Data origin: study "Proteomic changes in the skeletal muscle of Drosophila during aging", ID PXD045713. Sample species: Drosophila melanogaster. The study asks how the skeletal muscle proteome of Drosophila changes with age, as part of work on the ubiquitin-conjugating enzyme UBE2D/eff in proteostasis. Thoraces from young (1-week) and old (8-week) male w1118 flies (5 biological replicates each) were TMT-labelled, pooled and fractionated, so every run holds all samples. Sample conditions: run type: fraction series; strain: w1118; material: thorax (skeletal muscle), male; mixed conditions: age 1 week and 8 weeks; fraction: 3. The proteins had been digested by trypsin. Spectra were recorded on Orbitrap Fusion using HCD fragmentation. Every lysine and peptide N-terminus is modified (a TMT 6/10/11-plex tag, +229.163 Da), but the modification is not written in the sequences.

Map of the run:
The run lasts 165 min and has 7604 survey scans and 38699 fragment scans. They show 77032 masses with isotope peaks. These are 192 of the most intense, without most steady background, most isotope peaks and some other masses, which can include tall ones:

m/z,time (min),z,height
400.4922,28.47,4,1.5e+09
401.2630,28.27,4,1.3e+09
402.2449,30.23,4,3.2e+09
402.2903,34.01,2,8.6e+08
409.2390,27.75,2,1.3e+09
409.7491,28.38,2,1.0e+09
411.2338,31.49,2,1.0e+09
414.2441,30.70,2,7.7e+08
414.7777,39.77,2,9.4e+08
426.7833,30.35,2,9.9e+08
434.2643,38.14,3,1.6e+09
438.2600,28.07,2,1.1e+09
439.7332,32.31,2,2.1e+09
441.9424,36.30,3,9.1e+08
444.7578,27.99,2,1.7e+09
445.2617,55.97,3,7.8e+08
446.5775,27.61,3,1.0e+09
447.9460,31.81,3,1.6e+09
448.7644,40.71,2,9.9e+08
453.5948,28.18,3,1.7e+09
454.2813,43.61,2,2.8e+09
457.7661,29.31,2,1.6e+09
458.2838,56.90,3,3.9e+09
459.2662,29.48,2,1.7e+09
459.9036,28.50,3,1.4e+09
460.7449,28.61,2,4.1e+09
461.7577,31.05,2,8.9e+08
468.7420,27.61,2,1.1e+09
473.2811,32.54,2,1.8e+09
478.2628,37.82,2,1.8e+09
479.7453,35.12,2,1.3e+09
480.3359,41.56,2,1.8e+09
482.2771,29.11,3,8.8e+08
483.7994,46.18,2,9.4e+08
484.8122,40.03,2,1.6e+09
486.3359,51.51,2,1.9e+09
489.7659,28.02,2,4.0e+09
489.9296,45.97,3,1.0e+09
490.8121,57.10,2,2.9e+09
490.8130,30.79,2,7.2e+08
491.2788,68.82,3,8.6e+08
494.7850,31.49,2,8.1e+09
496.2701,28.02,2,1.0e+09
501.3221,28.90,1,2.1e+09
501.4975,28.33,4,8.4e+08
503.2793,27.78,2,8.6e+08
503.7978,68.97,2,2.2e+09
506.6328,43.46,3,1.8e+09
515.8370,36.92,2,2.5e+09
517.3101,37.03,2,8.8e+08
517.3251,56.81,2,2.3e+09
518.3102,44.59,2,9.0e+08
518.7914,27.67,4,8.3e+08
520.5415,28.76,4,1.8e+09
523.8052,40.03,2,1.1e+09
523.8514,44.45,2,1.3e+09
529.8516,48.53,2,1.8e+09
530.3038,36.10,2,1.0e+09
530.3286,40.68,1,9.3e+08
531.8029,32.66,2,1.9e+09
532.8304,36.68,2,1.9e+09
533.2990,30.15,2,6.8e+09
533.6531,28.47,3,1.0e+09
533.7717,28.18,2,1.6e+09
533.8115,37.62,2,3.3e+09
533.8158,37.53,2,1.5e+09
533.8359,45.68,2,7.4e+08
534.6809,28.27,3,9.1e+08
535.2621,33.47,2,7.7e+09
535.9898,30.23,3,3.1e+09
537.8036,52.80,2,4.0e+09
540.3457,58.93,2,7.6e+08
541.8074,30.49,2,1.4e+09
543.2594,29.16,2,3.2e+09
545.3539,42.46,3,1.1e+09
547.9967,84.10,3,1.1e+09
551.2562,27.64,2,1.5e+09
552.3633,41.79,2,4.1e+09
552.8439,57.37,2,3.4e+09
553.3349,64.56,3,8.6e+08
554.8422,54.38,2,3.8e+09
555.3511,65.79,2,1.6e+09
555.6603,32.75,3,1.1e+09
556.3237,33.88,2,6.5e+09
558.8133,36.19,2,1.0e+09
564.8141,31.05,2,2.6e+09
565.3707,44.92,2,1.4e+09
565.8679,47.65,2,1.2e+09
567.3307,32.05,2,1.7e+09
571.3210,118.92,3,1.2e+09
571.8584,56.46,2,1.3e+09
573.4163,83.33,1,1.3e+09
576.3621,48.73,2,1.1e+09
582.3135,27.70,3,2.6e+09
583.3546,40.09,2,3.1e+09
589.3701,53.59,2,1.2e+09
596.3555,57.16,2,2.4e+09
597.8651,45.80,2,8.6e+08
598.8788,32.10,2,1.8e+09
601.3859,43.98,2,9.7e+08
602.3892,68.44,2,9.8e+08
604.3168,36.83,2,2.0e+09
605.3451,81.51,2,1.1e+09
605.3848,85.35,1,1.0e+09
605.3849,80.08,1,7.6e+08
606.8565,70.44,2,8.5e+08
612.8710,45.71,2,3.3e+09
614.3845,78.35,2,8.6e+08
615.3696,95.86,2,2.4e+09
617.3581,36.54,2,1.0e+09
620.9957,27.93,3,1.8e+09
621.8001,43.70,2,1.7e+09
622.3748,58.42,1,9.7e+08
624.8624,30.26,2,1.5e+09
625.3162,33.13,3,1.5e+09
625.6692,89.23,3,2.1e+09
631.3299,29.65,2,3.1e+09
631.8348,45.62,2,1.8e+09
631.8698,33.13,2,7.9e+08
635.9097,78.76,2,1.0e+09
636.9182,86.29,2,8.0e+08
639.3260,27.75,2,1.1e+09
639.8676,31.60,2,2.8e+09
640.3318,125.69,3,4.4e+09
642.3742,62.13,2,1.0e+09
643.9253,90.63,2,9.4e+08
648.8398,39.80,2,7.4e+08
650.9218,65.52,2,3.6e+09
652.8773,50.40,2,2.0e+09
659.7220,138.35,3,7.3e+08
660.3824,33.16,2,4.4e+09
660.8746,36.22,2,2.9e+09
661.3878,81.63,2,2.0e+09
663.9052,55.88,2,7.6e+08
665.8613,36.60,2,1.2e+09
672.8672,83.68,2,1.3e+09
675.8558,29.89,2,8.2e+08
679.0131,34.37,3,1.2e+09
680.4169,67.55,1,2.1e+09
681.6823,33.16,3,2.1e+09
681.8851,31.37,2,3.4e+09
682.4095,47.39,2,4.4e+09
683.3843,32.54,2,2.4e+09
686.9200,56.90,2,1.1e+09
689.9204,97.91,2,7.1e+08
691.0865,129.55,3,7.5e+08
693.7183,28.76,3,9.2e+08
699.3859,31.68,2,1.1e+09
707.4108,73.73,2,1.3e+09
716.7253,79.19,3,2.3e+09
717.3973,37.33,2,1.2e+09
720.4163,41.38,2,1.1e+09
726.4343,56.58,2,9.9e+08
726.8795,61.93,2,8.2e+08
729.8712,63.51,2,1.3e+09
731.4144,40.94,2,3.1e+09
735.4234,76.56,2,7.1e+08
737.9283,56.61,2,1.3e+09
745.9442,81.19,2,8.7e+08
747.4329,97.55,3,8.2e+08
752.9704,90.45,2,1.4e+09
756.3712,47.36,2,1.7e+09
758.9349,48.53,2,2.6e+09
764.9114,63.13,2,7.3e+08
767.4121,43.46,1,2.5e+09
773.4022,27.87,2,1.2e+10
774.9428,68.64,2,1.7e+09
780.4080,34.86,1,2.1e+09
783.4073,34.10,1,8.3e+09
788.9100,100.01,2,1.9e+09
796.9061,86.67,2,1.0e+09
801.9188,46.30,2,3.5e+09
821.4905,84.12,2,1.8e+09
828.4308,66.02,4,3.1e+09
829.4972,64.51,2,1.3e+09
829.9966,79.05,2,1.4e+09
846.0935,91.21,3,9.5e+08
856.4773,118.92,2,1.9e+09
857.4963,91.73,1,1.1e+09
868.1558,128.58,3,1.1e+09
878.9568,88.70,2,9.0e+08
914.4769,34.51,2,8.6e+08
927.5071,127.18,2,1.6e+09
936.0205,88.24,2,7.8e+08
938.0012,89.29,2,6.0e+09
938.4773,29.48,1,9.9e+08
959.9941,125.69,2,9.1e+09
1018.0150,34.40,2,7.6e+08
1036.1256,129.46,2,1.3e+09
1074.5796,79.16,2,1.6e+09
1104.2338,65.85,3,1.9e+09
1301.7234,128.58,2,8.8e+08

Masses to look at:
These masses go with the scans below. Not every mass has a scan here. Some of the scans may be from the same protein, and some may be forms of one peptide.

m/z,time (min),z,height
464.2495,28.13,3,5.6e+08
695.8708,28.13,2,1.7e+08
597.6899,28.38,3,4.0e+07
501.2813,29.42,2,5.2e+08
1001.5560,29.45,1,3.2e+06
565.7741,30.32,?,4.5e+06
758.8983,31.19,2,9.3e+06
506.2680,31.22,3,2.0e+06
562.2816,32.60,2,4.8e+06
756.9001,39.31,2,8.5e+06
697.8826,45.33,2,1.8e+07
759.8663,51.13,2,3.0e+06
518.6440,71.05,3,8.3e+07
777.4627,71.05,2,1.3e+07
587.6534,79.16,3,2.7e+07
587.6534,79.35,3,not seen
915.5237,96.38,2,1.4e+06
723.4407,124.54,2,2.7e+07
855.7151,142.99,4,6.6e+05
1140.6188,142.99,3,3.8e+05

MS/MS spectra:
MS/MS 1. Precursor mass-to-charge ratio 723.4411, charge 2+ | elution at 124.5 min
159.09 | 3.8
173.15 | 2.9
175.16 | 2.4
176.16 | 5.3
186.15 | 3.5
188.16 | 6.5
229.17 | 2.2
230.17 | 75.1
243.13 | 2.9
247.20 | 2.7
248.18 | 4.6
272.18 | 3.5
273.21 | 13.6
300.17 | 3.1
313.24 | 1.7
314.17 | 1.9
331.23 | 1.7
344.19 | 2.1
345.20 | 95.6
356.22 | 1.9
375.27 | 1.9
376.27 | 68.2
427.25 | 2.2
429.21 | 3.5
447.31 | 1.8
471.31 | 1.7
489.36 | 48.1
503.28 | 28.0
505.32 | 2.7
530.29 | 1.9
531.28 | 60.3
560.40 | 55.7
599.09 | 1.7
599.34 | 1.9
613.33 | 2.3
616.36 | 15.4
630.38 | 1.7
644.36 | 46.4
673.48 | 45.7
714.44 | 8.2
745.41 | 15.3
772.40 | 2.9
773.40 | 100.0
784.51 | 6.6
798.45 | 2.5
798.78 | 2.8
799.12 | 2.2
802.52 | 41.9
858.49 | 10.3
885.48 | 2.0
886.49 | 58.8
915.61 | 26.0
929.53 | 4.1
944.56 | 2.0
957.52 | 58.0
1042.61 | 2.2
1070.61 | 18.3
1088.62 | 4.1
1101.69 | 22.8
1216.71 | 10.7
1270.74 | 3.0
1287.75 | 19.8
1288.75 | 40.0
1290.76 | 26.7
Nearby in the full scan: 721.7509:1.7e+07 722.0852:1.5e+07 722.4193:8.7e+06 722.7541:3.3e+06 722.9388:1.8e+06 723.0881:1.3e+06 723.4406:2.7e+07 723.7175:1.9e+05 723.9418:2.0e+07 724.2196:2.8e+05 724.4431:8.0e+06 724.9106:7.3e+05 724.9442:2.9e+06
Peaks accounted for:
376.27  y1
489.36  y2
560.40  y3
673.48  y4
802.52  y5
915.61  y6
1101.69  y7
345.20  b1
531.28  b2
644.36  b3
773.40  b4
886.49  b5
957.52  b6
1070.61  b7
784.51  y5-H2O
503.28  a2
616.36  a3
745.41  a4
858.49  a5
929.53  a6
1042.61  a7
714.44  precursor-H2O++
243.13  int(LE)
272.18  int(WL-CO)
300.17  int(WL)
314.17  int(ELA)
356.22  int(LEL)
427.25  int(LELA)
429.21  int(WLE)
159.09  immonium W
230.17  cleaved tag
Candidate: DWLELALK
Probability correct: 0.99
Protein: pyridoxal 5'-phosphate synthase (sgll, Q9VHZ5)

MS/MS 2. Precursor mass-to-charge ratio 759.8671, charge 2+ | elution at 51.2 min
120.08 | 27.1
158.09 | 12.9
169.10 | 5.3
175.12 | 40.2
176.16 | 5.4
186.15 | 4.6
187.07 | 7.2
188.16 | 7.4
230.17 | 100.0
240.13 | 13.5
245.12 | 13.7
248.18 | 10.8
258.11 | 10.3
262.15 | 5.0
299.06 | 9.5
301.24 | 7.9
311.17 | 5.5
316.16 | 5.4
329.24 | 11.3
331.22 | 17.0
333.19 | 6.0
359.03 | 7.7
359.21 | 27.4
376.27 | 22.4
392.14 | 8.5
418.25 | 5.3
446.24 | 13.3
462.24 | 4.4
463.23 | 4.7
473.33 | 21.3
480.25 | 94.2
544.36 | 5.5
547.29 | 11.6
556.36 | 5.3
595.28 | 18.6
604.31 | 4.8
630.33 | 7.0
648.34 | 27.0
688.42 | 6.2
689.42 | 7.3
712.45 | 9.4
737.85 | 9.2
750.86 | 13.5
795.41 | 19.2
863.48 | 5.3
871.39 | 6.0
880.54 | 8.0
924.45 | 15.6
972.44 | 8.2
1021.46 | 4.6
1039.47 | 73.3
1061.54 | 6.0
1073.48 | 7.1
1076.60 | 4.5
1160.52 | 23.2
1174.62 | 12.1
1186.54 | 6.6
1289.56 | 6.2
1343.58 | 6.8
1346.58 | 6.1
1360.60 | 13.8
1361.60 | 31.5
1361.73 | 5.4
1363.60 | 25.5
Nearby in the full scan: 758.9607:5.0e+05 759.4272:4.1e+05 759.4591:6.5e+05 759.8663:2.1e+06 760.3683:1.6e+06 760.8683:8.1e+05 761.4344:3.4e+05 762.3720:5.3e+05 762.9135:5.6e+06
Peaks accounted for:
175.12  y1
262.15  y2
333.19  y3
480.25  y4
595.28  y5
871.39  y7
972.44  y8
1073.48  y9
1160.52  y10
359.21  b1
446.24  b2
547.29  b3
648.34  b4
795.41  b5
924.45  b6
1039.47  b7
1186.54  b8
158.09  y1-NH3
245.12  y2-NH3
316.16  y3-NH3
462.24  y4-H2O
463.23  y4-NH3
630.33  b4-H2O
1021.46  b7-H2O
331.22  a1
418.25  a2
750.86  precursor-H2O++
392.14  int(FED)
120.08  immonium F
230.17  cleaved tag
Candidate: ESTTFEDFASR
Probability correct: 0.99
Protein: Probable Rho GTPase-activating protein CG5521 (CG5521, Q9VB98)

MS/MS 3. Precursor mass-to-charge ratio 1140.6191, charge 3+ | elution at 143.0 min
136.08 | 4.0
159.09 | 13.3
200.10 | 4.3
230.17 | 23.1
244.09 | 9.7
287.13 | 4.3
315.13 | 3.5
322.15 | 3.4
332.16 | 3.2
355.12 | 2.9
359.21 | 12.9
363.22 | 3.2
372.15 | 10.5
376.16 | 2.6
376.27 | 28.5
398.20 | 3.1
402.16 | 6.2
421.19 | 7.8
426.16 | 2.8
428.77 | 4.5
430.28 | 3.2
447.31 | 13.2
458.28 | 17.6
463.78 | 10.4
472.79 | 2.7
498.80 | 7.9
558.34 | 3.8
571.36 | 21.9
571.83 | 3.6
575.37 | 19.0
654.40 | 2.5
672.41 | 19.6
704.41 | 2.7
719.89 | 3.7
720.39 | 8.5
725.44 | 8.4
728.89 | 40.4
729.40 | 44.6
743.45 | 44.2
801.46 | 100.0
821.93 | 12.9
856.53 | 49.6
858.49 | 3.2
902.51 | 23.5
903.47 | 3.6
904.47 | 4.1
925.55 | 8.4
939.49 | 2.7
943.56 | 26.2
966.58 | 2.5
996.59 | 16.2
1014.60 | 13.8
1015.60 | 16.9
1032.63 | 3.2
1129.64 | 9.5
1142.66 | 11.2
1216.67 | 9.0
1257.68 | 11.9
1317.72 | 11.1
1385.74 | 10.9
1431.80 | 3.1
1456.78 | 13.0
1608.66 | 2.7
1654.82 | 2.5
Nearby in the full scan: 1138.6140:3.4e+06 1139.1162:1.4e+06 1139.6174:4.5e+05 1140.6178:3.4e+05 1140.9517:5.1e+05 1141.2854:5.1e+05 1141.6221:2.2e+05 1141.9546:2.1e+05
Peaks accounted for:
376.27  y1
447.31  y2
575.37  y3
704.41  y4
801.46  y5
902.51  y6
1015.60  y7
1129.64  y8
1216.67  y9
1317.72  y10
359.21  b1
458.28  b2
571.36  b3
672.41  b4
743.45  b5
856.53  b6
943.56  b7
1014.60  b8
1142.66  b9
1257.68  b10
1385.74  b11
1456.78  b12
558.34  y3-NH3
654.40  b4-H2O
725.44  b5-H2O
925.55  b7-H2O
996.59  b8-H2O
430.28  a2
200.10  int(AQ)
244.09  int(QD)
287.13  int(SAQ)
315.13  int(AQD)
372.15  int(QDQ)
402.16  int(SAQD)
421.19  int(AWY)
136.08  immonium Y
159.09  immonium W
230.17  cleaved tag
Candidate: EVITALSAQDQAWYALLTSNLTPEQAK
Probability correct: 0.99
Protein: GH01576p (msk, Q86NK4)

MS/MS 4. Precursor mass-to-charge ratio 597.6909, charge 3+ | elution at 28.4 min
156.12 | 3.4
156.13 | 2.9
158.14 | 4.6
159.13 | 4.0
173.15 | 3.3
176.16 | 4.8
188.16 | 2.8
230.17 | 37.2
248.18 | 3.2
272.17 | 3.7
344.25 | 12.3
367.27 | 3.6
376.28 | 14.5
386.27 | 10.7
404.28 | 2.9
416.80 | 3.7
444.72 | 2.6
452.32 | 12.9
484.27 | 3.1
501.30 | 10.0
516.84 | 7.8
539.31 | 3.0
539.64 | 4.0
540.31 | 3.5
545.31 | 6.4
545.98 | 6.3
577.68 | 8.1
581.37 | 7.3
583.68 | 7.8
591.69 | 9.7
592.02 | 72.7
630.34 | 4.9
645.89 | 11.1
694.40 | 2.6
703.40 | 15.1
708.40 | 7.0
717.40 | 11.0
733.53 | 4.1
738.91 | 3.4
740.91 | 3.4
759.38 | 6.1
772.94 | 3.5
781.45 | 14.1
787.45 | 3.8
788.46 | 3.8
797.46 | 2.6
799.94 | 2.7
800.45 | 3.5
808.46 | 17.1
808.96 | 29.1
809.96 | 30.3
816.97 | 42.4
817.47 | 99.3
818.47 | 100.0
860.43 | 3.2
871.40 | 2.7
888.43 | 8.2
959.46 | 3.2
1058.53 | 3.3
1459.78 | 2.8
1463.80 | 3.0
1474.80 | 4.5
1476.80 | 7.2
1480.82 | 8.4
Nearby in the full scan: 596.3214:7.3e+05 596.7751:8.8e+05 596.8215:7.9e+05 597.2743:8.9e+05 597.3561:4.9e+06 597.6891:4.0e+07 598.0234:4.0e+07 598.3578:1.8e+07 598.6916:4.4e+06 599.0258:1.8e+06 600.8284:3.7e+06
Peaks accounted for:
376.28  y1
733.53  y2
367.27  y2++
581.37  y6++
645.89  y7++
703.40  y8++
386.27  b1
501.30  b2
630.34  b3
1058.53  b7
708.40  b8++
694.40  y8-H2O++
484.27  b2-NH3
591.69  precursor-H2O+++
592.02  precursor-NH3+++
230.17  cleaved tag
Candidate: RDEDAELKK
Probability correct: 0.55

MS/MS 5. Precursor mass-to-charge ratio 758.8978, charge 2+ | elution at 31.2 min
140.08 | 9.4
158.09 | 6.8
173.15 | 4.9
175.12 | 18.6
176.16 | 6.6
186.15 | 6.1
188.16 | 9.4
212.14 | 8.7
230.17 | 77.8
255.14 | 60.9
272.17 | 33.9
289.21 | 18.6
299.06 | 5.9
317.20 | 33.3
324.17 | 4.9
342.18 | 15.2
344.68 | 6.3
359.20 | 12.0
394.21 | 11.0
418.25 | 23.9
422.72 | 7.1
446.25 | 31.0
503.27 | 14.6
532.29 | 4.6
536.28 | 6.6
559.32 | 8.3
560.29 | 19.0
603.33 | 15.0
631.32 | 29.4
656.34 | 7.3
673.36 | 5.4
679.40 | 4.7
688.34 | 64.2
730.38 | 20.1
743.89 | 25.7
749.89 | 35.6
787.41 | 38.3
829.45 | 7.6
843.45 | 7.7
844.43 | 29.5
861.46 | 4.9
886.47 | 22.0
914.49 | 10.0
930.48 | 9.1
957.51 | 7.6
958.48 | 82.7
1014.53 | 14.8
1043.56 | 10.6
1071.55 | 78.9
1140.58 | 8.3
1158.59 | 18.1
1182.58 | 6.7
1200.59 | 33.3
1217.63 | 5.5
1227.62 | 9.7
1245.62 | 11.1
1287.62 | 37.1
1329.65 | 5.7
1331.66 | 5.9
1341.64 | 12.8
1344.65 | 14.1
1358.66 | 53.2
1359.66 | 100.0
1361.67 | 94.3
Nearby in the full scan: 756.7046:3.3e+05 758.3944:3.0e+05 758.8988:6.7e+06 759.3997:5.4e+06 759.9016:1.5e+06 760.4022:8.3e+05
Peaks accounted for:
175.12  y1
272.17  y2
359.20  y3
559.32  y5
673.36  y6
730.38  y7
829.45  y8
886.47  y9
957.51  y10
1014.53  y11
536.28  y12++
1200.59  y13
317.20  b1
446.25  b2
503.27  b3
560.29  b4
631.32  b5
688.34  b6
787.41  b7
844.43  b8
958.48  b9
1071.55  b10
1158.59  b11
1245.62  b12
158.09  y1-NH3
255.14  y2-NH3
342.18  y3-NH3
656.34  y6-NH3
1182.58  y13-H2O
1140.58  b11-H2O
1227.62  b12-H2O
289.21  a1
418.25  a2
532.29  a4
603.33  a5
930.48  a9
1043.56  a10
1217.63  a12
749.89  precursor-H2O++
230.17  cleaved tag
Candidate: SEGGAGVGNISSPR
Probability correct: 0.99
Protein: Lysine-specific demethylase 5 (Kdm5, Q9VMJ7)

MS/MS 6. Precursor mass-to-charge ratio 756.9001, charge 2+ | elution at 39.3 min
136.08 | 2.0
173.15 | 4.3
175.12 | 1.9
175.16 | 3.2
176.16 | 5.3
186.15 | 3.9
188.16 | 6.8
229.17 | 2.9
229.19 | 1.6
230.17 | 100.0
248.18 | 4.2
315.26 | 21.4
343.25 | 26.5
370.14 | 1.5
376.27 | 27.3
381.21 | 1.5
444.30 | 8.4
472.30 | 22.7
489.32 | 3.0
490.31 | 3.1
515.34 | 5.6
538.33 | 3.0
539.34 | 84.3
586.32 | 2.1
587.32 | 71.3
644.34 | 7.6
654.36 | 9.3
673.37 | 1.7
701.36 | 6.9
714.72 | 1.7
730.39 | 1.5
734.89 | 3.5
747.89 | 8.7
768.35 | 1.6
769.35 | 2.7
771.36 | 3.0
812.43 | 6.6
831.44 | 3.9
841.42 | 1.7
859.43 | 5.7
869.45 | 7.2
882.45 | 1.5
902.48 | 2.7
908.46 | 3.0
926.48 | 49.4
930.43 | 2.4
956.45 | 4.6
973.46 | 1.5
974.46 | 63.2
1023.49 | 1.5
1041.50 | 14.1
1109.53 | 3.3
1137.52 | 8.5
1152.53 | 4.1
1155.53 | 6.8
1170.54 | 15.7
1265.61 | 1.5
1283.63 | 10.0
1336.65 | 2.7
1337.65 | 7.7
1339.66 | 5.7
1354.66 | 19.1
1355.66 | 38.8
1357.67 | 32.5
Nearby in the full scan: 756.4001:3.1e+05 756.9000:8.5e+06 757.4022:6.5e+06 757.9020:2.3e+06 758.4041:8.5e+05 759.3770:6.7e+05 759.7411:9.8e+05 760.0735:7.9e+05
Peaks accounted for:
376.27  y1
539.34  y2
654.36  y3
812.43  y5
869.45  y6
926.48  y7
1041.50  y8
1170.54  y9
343.25  b1
472.30  b2
587.32  b3
644.34  b4
701.36  b5
859.43  b7
974.46  b8
1137.52  b9
908.46  y7-H2O
1023.49  y8-H2O
1152.53  y9-H2O
841.42  b7-H2O
956.45  b8-H2O
315.26  a1
444.30  a2
673.37  a5
831.44  a7
1109.53  a9
747.89  precursor-H2O++
136.08  immonium Y
230.17  cleaved tag
Candidate: LEDGGGTDYK
Probability correct: 0.99
Protein: Lysine-specific demethylase 5 (Kdm5, Q9VMJ7)

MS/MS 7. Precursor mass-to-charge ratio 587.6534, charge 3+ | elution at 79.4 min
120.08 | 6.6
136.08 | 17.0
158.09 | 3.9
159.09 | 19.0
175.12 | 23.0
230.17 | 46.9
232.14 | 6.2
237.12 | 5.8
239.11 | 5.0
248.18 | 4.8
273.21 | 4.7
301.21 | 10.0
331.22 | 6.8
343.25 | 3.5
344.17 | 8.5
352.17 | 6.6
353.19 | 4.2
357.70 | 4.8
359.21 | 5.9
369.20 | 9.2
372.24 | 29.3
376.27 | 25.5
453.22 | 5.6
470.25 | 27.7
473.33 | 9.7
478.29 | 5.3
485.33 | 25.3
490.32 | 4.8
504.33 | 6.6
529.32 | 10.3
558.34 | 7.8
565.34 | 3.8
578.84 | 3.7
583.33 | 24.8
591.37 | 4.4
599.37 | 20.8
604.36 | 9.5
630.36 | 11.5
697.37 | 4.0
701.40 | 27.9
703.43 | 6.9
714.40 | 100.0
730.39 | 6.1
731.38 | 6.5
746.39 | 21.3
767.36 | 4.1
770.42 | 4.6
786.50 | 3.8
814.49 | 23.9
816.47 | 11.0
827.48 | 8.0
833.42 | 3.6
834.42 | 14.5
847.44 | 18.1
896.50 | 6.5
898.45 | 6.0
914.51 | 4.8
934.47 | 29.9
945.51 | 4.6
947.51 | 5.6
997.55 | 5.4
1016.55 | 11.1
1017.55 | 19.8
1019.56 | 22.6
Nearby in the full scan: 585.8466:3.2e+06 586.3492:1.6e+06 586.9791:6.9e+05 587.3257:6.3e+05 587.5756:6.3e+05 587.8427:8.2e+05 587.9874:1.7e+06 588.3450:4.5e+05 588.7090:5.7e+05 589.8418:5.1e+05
Peaks accounted for:
175.12  y1
232.14  y2
369.20  y3
470.25  y4
583.33  y5
746.39  y6
847.44  y7
934.47  y8
301.21  b1
372.24  b2
485.33  b3
599.37  b4
714.40  b5
827.48  b6
914.51  b7
158.09  y1-NH3
352.17  y3-NH3
453.22  y4-NH3
697.37  b5-NH3
896.50  b7-H2O
997.55  b8-H2O
273.21  a1
239.11  int(TH)
136.08  immonium Y
230.17  cleaved tag
Candidate: AALNDLSTYITHGR
Probability correct: 0.99
Protein: Widerborst, isoform H (wdb, A0A6F7R657)

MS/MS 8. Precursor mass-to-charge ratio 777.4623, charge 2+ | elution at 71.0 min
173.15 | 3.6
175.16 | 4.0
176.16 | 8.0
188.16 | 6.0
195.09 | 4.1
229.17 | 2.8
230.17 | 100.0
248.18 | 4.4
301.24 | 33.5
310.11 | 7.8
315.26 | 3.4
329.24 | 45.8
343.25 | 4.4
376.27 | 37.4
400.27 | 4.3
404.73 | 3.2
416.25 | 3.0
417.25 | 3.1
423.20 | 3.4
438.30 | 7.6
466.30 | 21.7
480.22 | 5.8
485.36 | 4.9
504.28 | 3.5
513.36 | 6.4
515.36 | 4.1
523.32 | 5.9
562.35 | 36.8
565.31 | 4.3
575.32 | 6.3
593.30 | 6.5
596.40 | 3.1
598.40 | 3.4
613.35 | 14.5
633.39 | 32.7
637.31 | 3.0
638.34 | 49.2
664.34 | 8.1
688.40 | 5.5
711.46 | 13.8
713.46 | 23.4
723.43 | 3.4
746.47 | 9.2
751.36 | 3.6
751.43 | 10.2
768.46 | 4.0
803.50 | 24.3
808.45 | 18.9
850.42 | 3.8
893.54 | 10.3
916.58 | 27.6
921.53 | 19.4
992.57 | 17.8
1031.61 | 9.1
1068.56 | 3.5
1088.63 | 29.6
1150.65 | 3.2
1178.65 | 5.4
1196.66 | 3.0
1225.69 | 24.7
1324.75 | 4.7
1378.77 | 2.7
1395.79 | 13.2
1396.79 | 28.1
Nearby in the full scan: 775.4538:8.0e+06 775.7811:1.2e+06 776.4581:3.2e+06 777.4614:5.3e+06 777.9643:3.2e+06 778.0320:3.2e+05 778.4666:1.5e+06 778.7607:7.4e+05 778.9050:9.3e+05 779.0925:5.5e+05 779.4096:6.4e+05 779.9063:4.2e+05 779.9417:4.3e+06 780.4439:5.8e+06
Peaks accounted for:
376.27  y1
562.35  y2
633.39  y3
746.47  y4
803.50  y5
916.58  y6
1031.61  y7
1088.63  y8
1225.69  y9
613.35  y9++
329.24  b1
466.30  b2
523.32  b3
638.34  b4
751.43  b5
808.45  b6
404.73  b6++
921.53  b7
992.57  b8
1178.65  b9
301.24  a1
438.30  a2
723.43  a5
893.54  a7
1150.65  a9
768.46  precursor-H2O++
195.09  int(HG)
310.11  int(HGD)
423.20  int(HGDL)
230.17  cleaved tag
Candidate: VHGDLGLAWK
Probability correct: 0.99
Protein: Chitinase-like protein Idgf2 (Idgf2, Q9V3D4)

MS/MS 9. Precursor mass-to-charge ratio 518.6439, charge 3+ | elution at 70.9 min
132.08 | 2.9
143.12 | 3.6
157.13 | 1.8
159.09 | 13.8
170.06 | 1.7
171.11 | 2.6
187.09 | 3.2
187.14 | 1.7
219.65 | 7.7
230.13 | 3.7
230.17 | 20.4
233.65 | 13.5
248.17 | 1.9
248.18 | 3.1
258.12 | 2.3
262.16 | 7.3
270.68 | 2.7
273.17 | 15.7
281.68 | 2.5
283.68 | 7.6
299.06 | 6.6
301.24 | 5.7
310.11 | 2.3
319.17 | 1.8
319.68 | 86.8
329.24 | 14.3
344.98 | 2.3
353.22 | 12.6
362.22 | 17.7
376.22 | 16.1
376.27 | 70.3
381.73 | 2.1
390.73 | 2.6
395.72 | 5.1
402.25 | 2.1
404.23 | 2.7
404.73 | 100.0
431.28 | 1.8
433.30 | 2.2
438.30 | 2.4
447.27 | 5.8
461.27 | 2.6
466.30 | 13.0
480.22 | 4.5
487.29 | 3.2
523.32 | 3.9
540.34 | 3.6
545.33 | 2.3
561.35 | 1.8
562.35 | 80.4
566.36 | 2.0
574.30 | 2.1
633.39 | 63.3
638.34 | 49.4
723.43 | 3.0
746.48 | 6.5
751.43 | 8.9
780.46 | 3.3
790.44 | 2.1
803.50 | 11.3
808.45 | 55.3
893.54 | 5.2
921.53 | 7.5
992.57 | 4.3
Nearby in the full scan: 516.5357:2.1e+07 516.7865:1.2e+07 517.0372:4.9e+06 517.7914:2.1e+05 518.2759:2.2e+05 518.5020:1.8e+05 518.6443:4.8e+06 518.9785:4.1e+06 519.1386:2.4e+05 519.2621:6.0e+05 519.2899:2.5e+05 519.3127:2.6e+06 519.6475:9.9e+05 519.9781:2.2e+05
Same neutral mass as scan 8, in a different charge state and at about the same time. Shared peaks include scan 8's b6++, b7, b8, y1, y2, y3, y4 and y5.
Peaks accounted for:
376.27  y1
562.35  y2
281.68  y2++
633.39  y3
746.48  y4
803.50  y5
402.25  y5++
329.24  b1
466.30  b2
233.65  b2++
523.32  b3
262.16  b3++
638.34  b4
319.68  b4++
751.43  b5
376.22  b5++
808.45  b6
404.73  b6++
921.53  b7
461.27  b7++
992.57  b8
545.33  y2-NH3
273.17  y2-NH3++
790.44  b6-H2O
395.72  b6-H2O++
301.24  a1
438.30  a2
723.43  a5
780.46  a6
893.54  a7
143.12  int(LG-CO)
171.11  int(LG)
230.13  int(AW-CO)
258.12  int(AW)
310.11  int(HGD)
159.09  immonium W
230.17  cleaved tag
Candidate: VHGDLGLAWK
Probability correct: 0.99
Protein: Chitinase-like protein Idgf2 (Idgf2, Q9V3D4)

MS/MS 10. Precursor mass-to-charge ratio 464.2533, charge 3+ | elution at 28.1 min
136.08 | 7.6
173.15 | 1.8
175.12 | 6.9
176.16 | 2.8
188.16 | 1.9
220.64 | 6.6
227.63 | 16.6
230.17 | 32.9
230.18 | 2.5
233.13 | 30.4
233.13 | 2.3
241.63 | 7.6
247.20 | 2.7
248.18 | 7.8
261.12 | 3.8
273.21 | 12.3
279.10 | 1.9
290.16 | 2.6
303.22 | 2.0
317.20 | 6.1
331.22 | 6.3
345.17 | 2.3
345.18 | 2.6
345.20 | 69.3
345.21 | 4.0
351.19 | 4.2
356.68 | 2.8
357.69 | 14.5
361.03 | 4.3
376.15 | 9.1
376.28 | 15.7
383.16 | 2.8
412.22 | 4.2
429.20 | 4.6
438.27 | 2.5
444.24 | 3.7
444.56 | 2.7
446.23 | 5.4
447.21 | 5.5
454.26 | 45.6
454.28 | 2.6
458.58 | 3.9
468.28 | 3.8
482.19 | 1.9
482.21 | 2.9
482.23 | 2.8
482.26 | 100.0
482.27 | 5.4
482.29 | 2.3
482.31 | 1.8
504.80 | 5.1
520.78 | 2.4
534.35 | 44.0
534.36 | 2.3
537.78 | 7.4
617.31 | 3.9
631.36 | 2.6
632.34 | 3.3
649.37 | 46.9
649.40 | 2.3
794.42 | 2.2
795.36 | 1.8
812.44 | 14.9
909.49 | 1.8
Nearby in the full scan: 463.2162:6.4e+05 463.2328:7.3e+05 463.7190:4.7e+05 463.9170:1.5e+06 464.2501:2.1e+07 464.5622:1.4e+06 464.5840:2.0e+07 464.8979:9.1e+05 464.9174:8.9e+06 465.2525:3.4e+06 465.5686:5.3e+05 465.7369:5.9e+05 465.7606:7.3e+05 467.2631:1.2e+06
Peaks accounted for:
376.28  y1
534.35  y3
649.37  y4
812.44  y5
909.49  y6
345.20  b1
482.26  b2
241.63  b2++
290.16  b3++
429.20  b5++
631.36  y4-H2O
632.34  y4-NH3
794.42  y5-H2O
317.20  a1
454.26  a2
458.58  precursor-NH3+++
233.13  int(PY-CO)
261.12  int(PY)
279.10  int(YD)
376.15  int(PYD)
136.08  immonium Y
230.17  cleaved tag
Candidate: DHPYDASK
Probability correct: 0.90
Protein: V-type proton ATPase subunit F 1 (Vha14-1, Q24583)

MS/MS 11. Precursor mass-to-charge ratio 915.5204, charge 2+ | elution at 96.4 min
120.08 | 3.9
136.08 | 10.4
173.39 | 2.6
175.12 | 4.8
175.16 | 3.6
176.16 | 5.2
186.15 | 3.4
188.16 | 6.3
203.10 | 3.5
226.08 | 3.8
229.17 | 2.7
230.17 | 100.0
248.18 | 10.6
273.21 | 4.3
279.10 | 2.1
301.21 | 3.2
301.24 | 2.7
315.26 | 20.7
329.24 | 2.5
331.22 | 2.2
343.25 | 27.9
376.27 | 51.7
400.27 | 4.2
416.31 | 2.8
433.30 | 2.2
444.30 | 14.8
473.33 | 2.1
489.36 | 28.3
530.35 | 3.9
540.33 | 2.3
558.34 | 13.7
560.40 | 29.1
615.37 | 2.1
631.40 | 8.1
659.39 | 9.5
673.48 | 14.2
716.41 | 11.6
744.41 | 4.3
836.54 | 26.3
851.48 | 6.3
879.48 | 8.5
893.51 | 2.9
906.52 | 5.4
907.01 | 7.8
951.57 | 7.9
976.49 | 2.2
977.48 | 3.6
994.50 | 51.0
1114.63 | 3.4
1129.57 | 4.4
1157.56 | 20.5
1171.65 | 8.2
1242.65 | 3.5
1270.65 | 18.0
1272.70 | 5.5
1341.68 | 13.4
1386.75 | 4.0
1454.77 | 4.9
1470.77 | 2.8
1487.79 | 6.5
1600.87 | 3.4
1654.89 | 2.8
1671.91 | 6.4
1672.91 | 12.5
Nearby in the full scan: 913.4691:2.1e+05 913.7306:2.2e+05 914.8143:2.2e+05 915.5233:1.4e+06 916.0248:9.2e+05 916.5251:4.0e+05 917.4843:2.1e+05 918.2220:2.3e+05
Peaks accounted for:
376.27  y1
489.36  y2
560.40  y3
673.48  y4
836.54  y5
951.57  y6
1114.63  y7
1171.65  y8
1272.70  y9
1386.75  y10
1487.79  y11
343.25  b1
444.30  b2
558.34  b3
659.39  b4
716.41  b5
879.48  b6
994.50  b7
1157.56  b8
1270.65  b9
1341.68  b10
1454.77  b11
1470.77  y11-NH3
540.33  b3-H2O
976.49  b7-H2O
977.48  b7-NH3
315.26  a1
416.31  a2
530.35  a3
631.40  a4
851.48  a6
1129.57  a8
1242.65  a9
906.52  precursor-H2O++
907.01  precursor-NH3++
279.10  int(YD)
136.08  immonium Y
230.17  cleaved tag
Candidate: LTNTGYDYLALK
Probability correct: 0.99
Protein: Serine/threonine-protein kinase RIO2 (CG11859-RA, C4XVF4)

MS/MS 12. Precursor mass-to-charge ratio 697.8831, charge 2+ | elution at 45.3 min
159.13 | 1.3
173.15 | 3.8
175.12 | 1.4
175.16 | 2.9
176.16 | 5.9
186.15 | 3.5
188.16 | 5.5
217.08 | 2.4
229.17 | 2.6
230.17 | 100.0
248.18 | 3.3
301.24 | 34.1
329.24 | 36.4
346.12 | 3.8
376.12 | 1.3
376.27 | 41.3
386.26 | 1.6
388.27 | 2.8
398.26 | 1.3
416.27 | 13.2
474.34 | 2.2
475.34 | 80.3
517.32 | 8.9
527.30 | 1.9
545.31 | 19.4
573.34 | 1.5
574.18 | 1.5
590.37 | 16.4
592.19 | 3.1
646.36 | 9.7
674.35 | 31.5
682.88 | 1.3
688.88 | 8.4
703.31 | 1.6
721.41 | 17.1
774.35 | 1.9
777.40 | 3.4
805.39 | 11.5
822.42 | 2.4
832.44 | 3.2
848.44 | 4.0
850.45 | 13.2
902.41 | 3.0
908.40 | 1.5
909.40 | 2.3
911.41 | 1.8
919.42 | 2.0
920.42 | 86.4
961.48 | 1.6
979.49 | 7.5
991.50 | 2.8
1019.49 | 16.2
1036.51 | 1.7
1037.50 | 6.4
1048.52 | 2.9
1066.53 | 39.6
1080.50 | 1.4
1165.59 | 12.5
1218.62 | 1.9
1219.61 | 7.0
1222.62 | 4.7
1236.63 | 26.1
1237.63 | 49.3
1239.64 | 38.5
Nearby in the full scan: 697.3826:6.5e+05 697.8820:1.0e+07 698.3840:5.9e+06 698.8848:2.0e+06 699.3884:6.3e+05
Peaks accounted for:
376.27  y1
475.34  y2
590.37  y3
721.41  y4
850.45  y5
979.49  y6
1066.53  y7
329.24  b1
416.27  b2
545.31  b3
674.35  b4
805.39  b5
920.42  b6
1019.49  b7
573.34  y3-NH3
832.44  y5-H2O
961.48  y6-H2O
1048.52  y7-H2O
398.26  b2-H2O
527.30  b3-H2O
902.41  b6-H2O
301.24  a1
388.27  a2
517.32  a3
646.36  a4
777.40  a5
991.50  a7
688.88  precursor-H2O++
217.08  int(SE)
346.12  int(SEE)
376.12  int(EMD)
230.17  cleaved tag
Candidate: VSEEMDVK
Probability correct: 0.99
Protein: ATP-dependent RNA helicase DHX15 homolog (Dhx15, Q7K3M5)

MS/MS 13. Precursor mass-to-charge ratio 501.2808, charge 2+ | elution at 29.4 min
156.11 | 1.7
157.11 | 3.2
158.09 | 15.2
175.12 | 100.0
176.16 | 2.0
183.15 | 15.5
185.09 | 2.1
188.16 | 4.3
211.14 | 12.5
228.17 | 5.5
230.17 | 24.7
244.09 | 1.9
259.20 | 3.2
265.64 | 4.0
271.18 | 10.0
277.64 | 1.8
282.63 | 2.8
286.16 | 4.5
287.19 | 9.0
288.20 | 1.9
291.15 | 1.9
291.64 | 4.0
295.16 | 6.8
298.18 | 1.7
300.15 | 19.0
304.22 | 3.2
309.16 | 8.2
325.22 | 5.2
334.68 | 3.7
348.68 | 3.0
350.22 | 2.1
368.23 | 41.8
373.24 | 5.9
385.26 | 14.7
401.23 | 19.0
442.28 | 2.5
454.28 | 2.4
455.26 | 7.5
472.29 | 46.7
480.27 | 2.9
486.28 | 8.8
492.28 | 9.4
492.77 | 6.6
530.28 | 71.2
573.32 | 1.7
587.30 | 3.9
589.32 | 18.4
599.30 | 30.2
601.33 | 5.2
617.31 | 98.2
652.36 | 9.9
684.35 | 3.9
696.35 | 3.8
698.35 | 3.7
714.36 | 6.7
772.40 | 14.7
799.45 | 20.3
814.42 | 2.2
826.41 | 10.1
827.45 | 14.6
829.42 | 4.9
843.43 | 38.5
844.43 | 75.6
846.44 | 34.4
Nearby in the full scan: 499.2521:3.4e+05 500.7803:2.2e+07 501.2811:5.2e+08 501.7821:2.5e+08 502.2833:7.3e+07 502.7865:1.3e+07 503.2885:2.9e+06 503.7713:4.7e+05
Peaks accounted for:
175.12  y1
288.20  y2
385.26  y3
472.29  y4
601.33  y5
287.19  b1
401.23  b2
530.28  b3
617.31  b4
714.36  b5
827.45  b6
157.11  y1-H2O
158.09  y1-NH3
271.18  y2-NH3
368.23  y3-NH3
454.28  y4-H2O
455.26  y4-NH3
698.35  y6-NH3
599.30  b4-H2O
696.35  b5-H2O
259.20  a1
373.24  a2
589.32  a4
799.45  a6
492.28  precursor-H2O++
492.77  precursor-NH3++
183.15  int(PL-CO)
185.09  int(SP)
211.14  int(PL)
244.09  int(NE)
298.18  int(SPL)
230.17  cleaved tag
Candidate: GNESPLR
Probability correct: 0.95
Protein: Chitinase-like protein Idgf2 (Idgf2, Q9V3D4)

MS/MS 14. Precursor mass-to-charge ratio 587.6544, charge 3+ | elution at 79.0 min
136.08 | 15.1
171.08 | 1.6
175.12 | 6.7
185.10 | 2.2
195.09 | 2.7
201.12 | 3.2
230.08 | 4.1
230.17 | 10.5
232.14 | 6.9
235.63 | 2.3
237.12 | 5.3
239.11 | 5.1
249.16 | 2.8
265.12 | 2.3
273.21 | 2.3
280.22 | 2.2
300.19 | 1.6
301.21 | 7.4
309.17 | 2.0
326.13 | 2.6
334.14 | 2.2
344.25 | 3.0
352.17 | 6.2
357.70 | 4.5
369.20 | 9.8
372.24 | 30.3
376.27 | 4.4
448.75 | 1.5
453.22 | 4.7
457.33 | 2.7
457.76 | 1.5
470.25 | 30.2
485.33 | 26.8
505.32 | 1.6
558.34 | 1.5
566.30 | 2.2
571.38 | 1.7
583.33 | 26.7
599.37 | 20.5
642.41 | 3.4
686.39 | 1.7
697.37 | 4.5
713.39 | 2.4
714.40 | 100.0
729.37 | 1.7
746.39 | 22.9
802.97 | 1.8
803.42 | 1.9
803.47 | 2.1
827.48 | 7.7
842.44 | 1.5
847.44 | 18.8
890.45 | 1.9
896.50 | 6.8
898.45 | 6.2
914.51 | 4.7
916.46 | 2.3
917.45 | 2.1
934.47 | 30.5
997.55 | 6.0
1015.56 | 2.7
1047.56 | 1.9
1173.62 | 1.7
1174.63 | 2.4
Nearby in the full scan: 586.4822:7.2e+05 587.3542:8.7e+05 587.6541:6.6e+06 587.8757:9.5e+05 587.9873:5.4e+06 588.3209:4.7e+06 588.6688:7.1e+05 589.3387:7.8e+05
The same precursor as scan 7 and at about the same time. The peaks in common include that scan's y1, y2, y3, y4, y5, y6, y7 and y8.
Peaks accounted for:
175.12  y1
232.14  y2
369.20  y3
185.10  y3++
470.25  y4
235.63  y4++
583.33  y5
746.39  y6
847.44  y7
934.47  y8
1047.56  y9
301.21  b1
372.24  b2
485.33  b3
599.37  b4
714.40  b5
827.48  b6
914.51  b7
1015.56  b8
352.17  y3-NH3
453.22  y4-NH3
566.30  y5-NH3
729.37  y6-NH3
916.46  y8-H2O
917.45  y8-NH3
697.37  b5-NH3
896.50  b7-H2O
997.55  b8-H2O
273.21  a1
344.25  a2
457.33  a3
571.38  a4
195.09  int(HG)
201.12  int(LS)
230.08  int(ND)
237.12  int(TY-CO)
239.11  int(TH)
265.12  int(TY)
136.08  immonium Y
230.17  cleaved tag
Candidate: AALNDLSTYITHGR
Probability correct: 0.99
Protein: Widerborst, isoform H (wdb, A0A6F7R657)

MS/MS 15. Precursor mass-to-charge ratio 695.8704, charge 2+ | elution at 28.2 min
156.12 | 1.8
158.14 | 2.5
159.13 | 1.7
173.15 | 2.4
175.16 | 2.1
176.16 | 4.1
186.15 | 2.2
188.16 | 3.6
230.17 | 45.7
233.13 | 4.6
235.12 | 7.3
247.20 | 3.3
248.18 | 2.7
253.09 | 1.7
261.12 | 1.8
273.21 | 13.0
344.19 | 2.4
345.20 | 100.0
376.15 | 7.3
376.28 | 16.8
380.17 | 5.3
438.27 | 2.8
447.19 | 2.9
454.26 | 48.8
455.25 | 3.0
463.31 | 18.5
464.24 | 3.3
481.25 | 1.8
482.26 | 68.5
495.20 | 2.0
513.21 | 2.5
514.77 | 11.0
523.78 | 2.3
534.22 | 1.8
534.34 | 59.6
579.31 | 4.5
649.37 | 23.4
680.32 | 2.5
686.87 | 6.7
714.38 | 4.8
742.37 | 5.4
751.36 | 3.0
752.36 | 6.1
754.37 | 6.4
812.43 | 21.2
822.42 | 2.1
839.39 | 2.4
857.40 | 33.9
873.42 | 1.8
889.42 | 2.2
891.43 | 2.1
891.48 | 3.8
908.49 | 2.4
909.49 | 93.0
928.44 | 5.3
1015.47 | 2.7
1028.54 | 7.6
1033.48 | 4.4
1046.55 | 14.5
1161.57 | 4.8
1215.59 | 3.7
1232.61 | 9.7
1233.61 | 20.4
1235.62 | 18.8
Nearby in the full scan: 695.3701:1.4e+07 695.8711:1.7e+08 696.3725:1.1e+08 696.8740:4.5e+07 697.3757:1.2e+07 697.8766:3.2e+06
The same neutral mass as scan 10, in a different charge state and at about the same time. The peaks in common include scan 10's b1, b2, y1, y3, y4, y5 and y6.
Peaks accounted for:
376.28  y1
463.31  y2
534.34  y3
649.37  y4
812.43  y5
909.49  y6
455.25  y6++
1046.55  y7
523.78  y7++
345.20  b1
482.26  b2
579.31  b3
742.37  b4
857.40  b5
928.44  b6
1015.47  b7
891.48  y6-H2O
1028.54  y7-H2O
514.77  y7-H2O++
464.24  b2-H2O
839.39  b5-H2O
454.26  a2
714.38  a4
686.87  precursor-H2O++
233.13  int(PY-CO)
235.12  int(HP)
261.12  int(PY)
376.15  int(PYD)
447.19  int(PYDA)
513.21  int(HPYD)
534.22  int(PYDAS)
230.17  cleaved tag
Candidate: DHPYDASK
Probability correct: 0.99
Protein: V-type proton ATPase subunit F 1 (Vha14-1, Q24583)

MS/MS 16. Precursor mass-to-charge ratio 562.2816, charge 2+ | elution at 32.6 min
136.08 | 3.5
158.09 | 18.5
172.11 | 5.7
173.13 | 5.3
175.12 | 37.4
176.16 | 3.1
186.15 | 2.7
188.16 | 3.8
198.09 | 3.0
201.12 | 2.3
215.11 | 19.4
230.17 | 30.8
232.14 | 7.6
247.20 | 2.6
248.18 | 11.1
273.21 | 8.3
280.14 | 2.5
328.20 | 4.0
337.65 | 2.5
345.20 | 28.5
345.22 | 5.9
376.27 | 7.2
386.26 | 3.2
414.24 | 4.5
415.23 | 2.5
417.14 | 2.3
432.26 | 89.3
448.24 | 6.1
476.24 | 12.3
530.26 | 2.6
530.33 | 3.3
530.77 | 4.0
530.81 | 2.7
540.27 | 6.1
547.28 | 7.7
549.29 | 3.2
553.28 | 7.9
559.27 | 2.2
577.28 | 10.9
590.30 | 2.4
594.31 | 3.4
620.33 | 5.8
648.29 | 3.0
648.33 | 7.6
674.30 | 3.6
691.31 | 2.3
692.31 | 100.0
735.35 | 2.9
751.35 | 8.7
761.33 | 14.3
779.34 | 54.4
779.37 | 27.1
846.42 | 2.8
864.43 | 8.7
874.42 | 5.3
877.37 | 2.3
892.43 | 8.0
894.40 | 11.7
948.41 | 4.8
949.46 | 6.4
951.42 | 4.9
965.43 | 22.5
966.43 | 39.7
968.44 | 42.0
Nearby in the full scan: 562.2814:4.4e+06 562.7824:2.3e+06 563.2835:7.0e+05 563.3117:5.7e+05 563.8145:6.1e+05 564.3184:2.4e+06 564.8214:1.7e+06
Peaks accounted for:
175.12  y1
232.14  y2
345.22  y3
432.26  y4
547.28  y5
648.33  y6
779.37  y7
345.20  b1
476.24  b2
577.28  b3
692.31  b4
779.34  b5
892.43  b6
949.46  b7
158.09  y1-NH3
215.11  y2-NH3
328.20  y3-NH3
414.24  y4-H2O
415.23  y4-NH3
530.26  y5-NH3
559.27  b3-H2O
674.30  b4-H2O
761.33  b5-H2O
874.42  b6-H2O
448.24  a2
549.29  a3
751.35  a5
864.43  a6
553.28  precursor-H2O++
173.13  int(SI-CO)
201.12  int(SI)
230.17  cleaved tag
Candidate: DMTDSIGR
Probability correct: 0.99
Protein: Protein Gawky (gw, Q8SY33)

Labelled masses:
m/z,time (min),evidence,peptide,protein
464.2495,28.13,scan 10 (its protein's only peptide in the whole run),DHPYDASK,Vha14-1 (rests on one peptide)
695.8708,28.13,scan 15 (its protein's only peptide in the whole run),DHPYDASK,Vha14-1 (rests on one peptide)
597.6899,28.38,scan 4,RDEDAELKK (uncertain),-
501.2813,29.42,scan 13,GNESPLR,Idgf2
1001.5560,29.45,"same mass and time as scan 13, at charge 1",GNESPLR,Idgf2
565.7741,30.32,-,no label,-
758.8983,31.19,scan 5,SEGGAGVGNISSPR,Kdm5
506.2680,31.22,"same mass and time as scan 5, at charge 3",SEGGAGVGNISSPR,Kdm5
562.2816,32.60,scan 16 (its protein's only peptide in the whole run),DMTDSIGR,gw (rests on one peptide)
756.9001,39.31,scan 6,LEDGGGTDYK,Kdm5
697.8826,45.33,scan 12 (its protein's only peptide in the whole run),VSEEMDVK,Dhx15 (rests on one peptide)
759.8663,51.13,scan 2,ESTTFEDFASR,CG5521
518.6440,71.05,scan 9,VHGDLGLAWK,Idgf2
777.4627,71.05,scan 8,VHGDLGLAWK,Idgf2
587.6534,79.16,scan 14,AALNDLSTYITHGR,wdb
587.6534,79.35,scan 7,AALNDLSTYITHGR,wdb
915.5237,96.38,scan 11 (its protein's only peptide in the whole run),LTNTGYDYLALK,Serine/threonine-protein kinase RIO2 (C4XVF4) (rests on one peptide)
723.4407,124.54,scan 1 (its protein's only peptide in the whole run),DWLELALK,sgll (rests on one peptide)
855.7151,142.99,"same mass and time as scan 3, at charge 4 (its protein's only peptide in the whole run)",EVITALSAQDQAWYALLTSNLTPEQAK,msk (rests on one peptide)
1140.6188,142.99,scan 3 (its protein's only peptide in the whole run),EVITALSAQDQAWYALLTSNLTPEQAK,msk (rests on one peptide)

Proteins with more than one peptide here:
- Scans 5 and 6: 2 peptides of Lysine-specific demethylase 5 (Kdm5, Q9VMJ7). These scans cover residues 336-345 and 1422-1435 of its 1838 residues.
- Scans 8, 9 and 13: 2 peptides of Chitinase-like protein Idgf2 (Idgf2, Q9V3D4). These scans cover residues 161-170 and 355-361 of its 440 residues.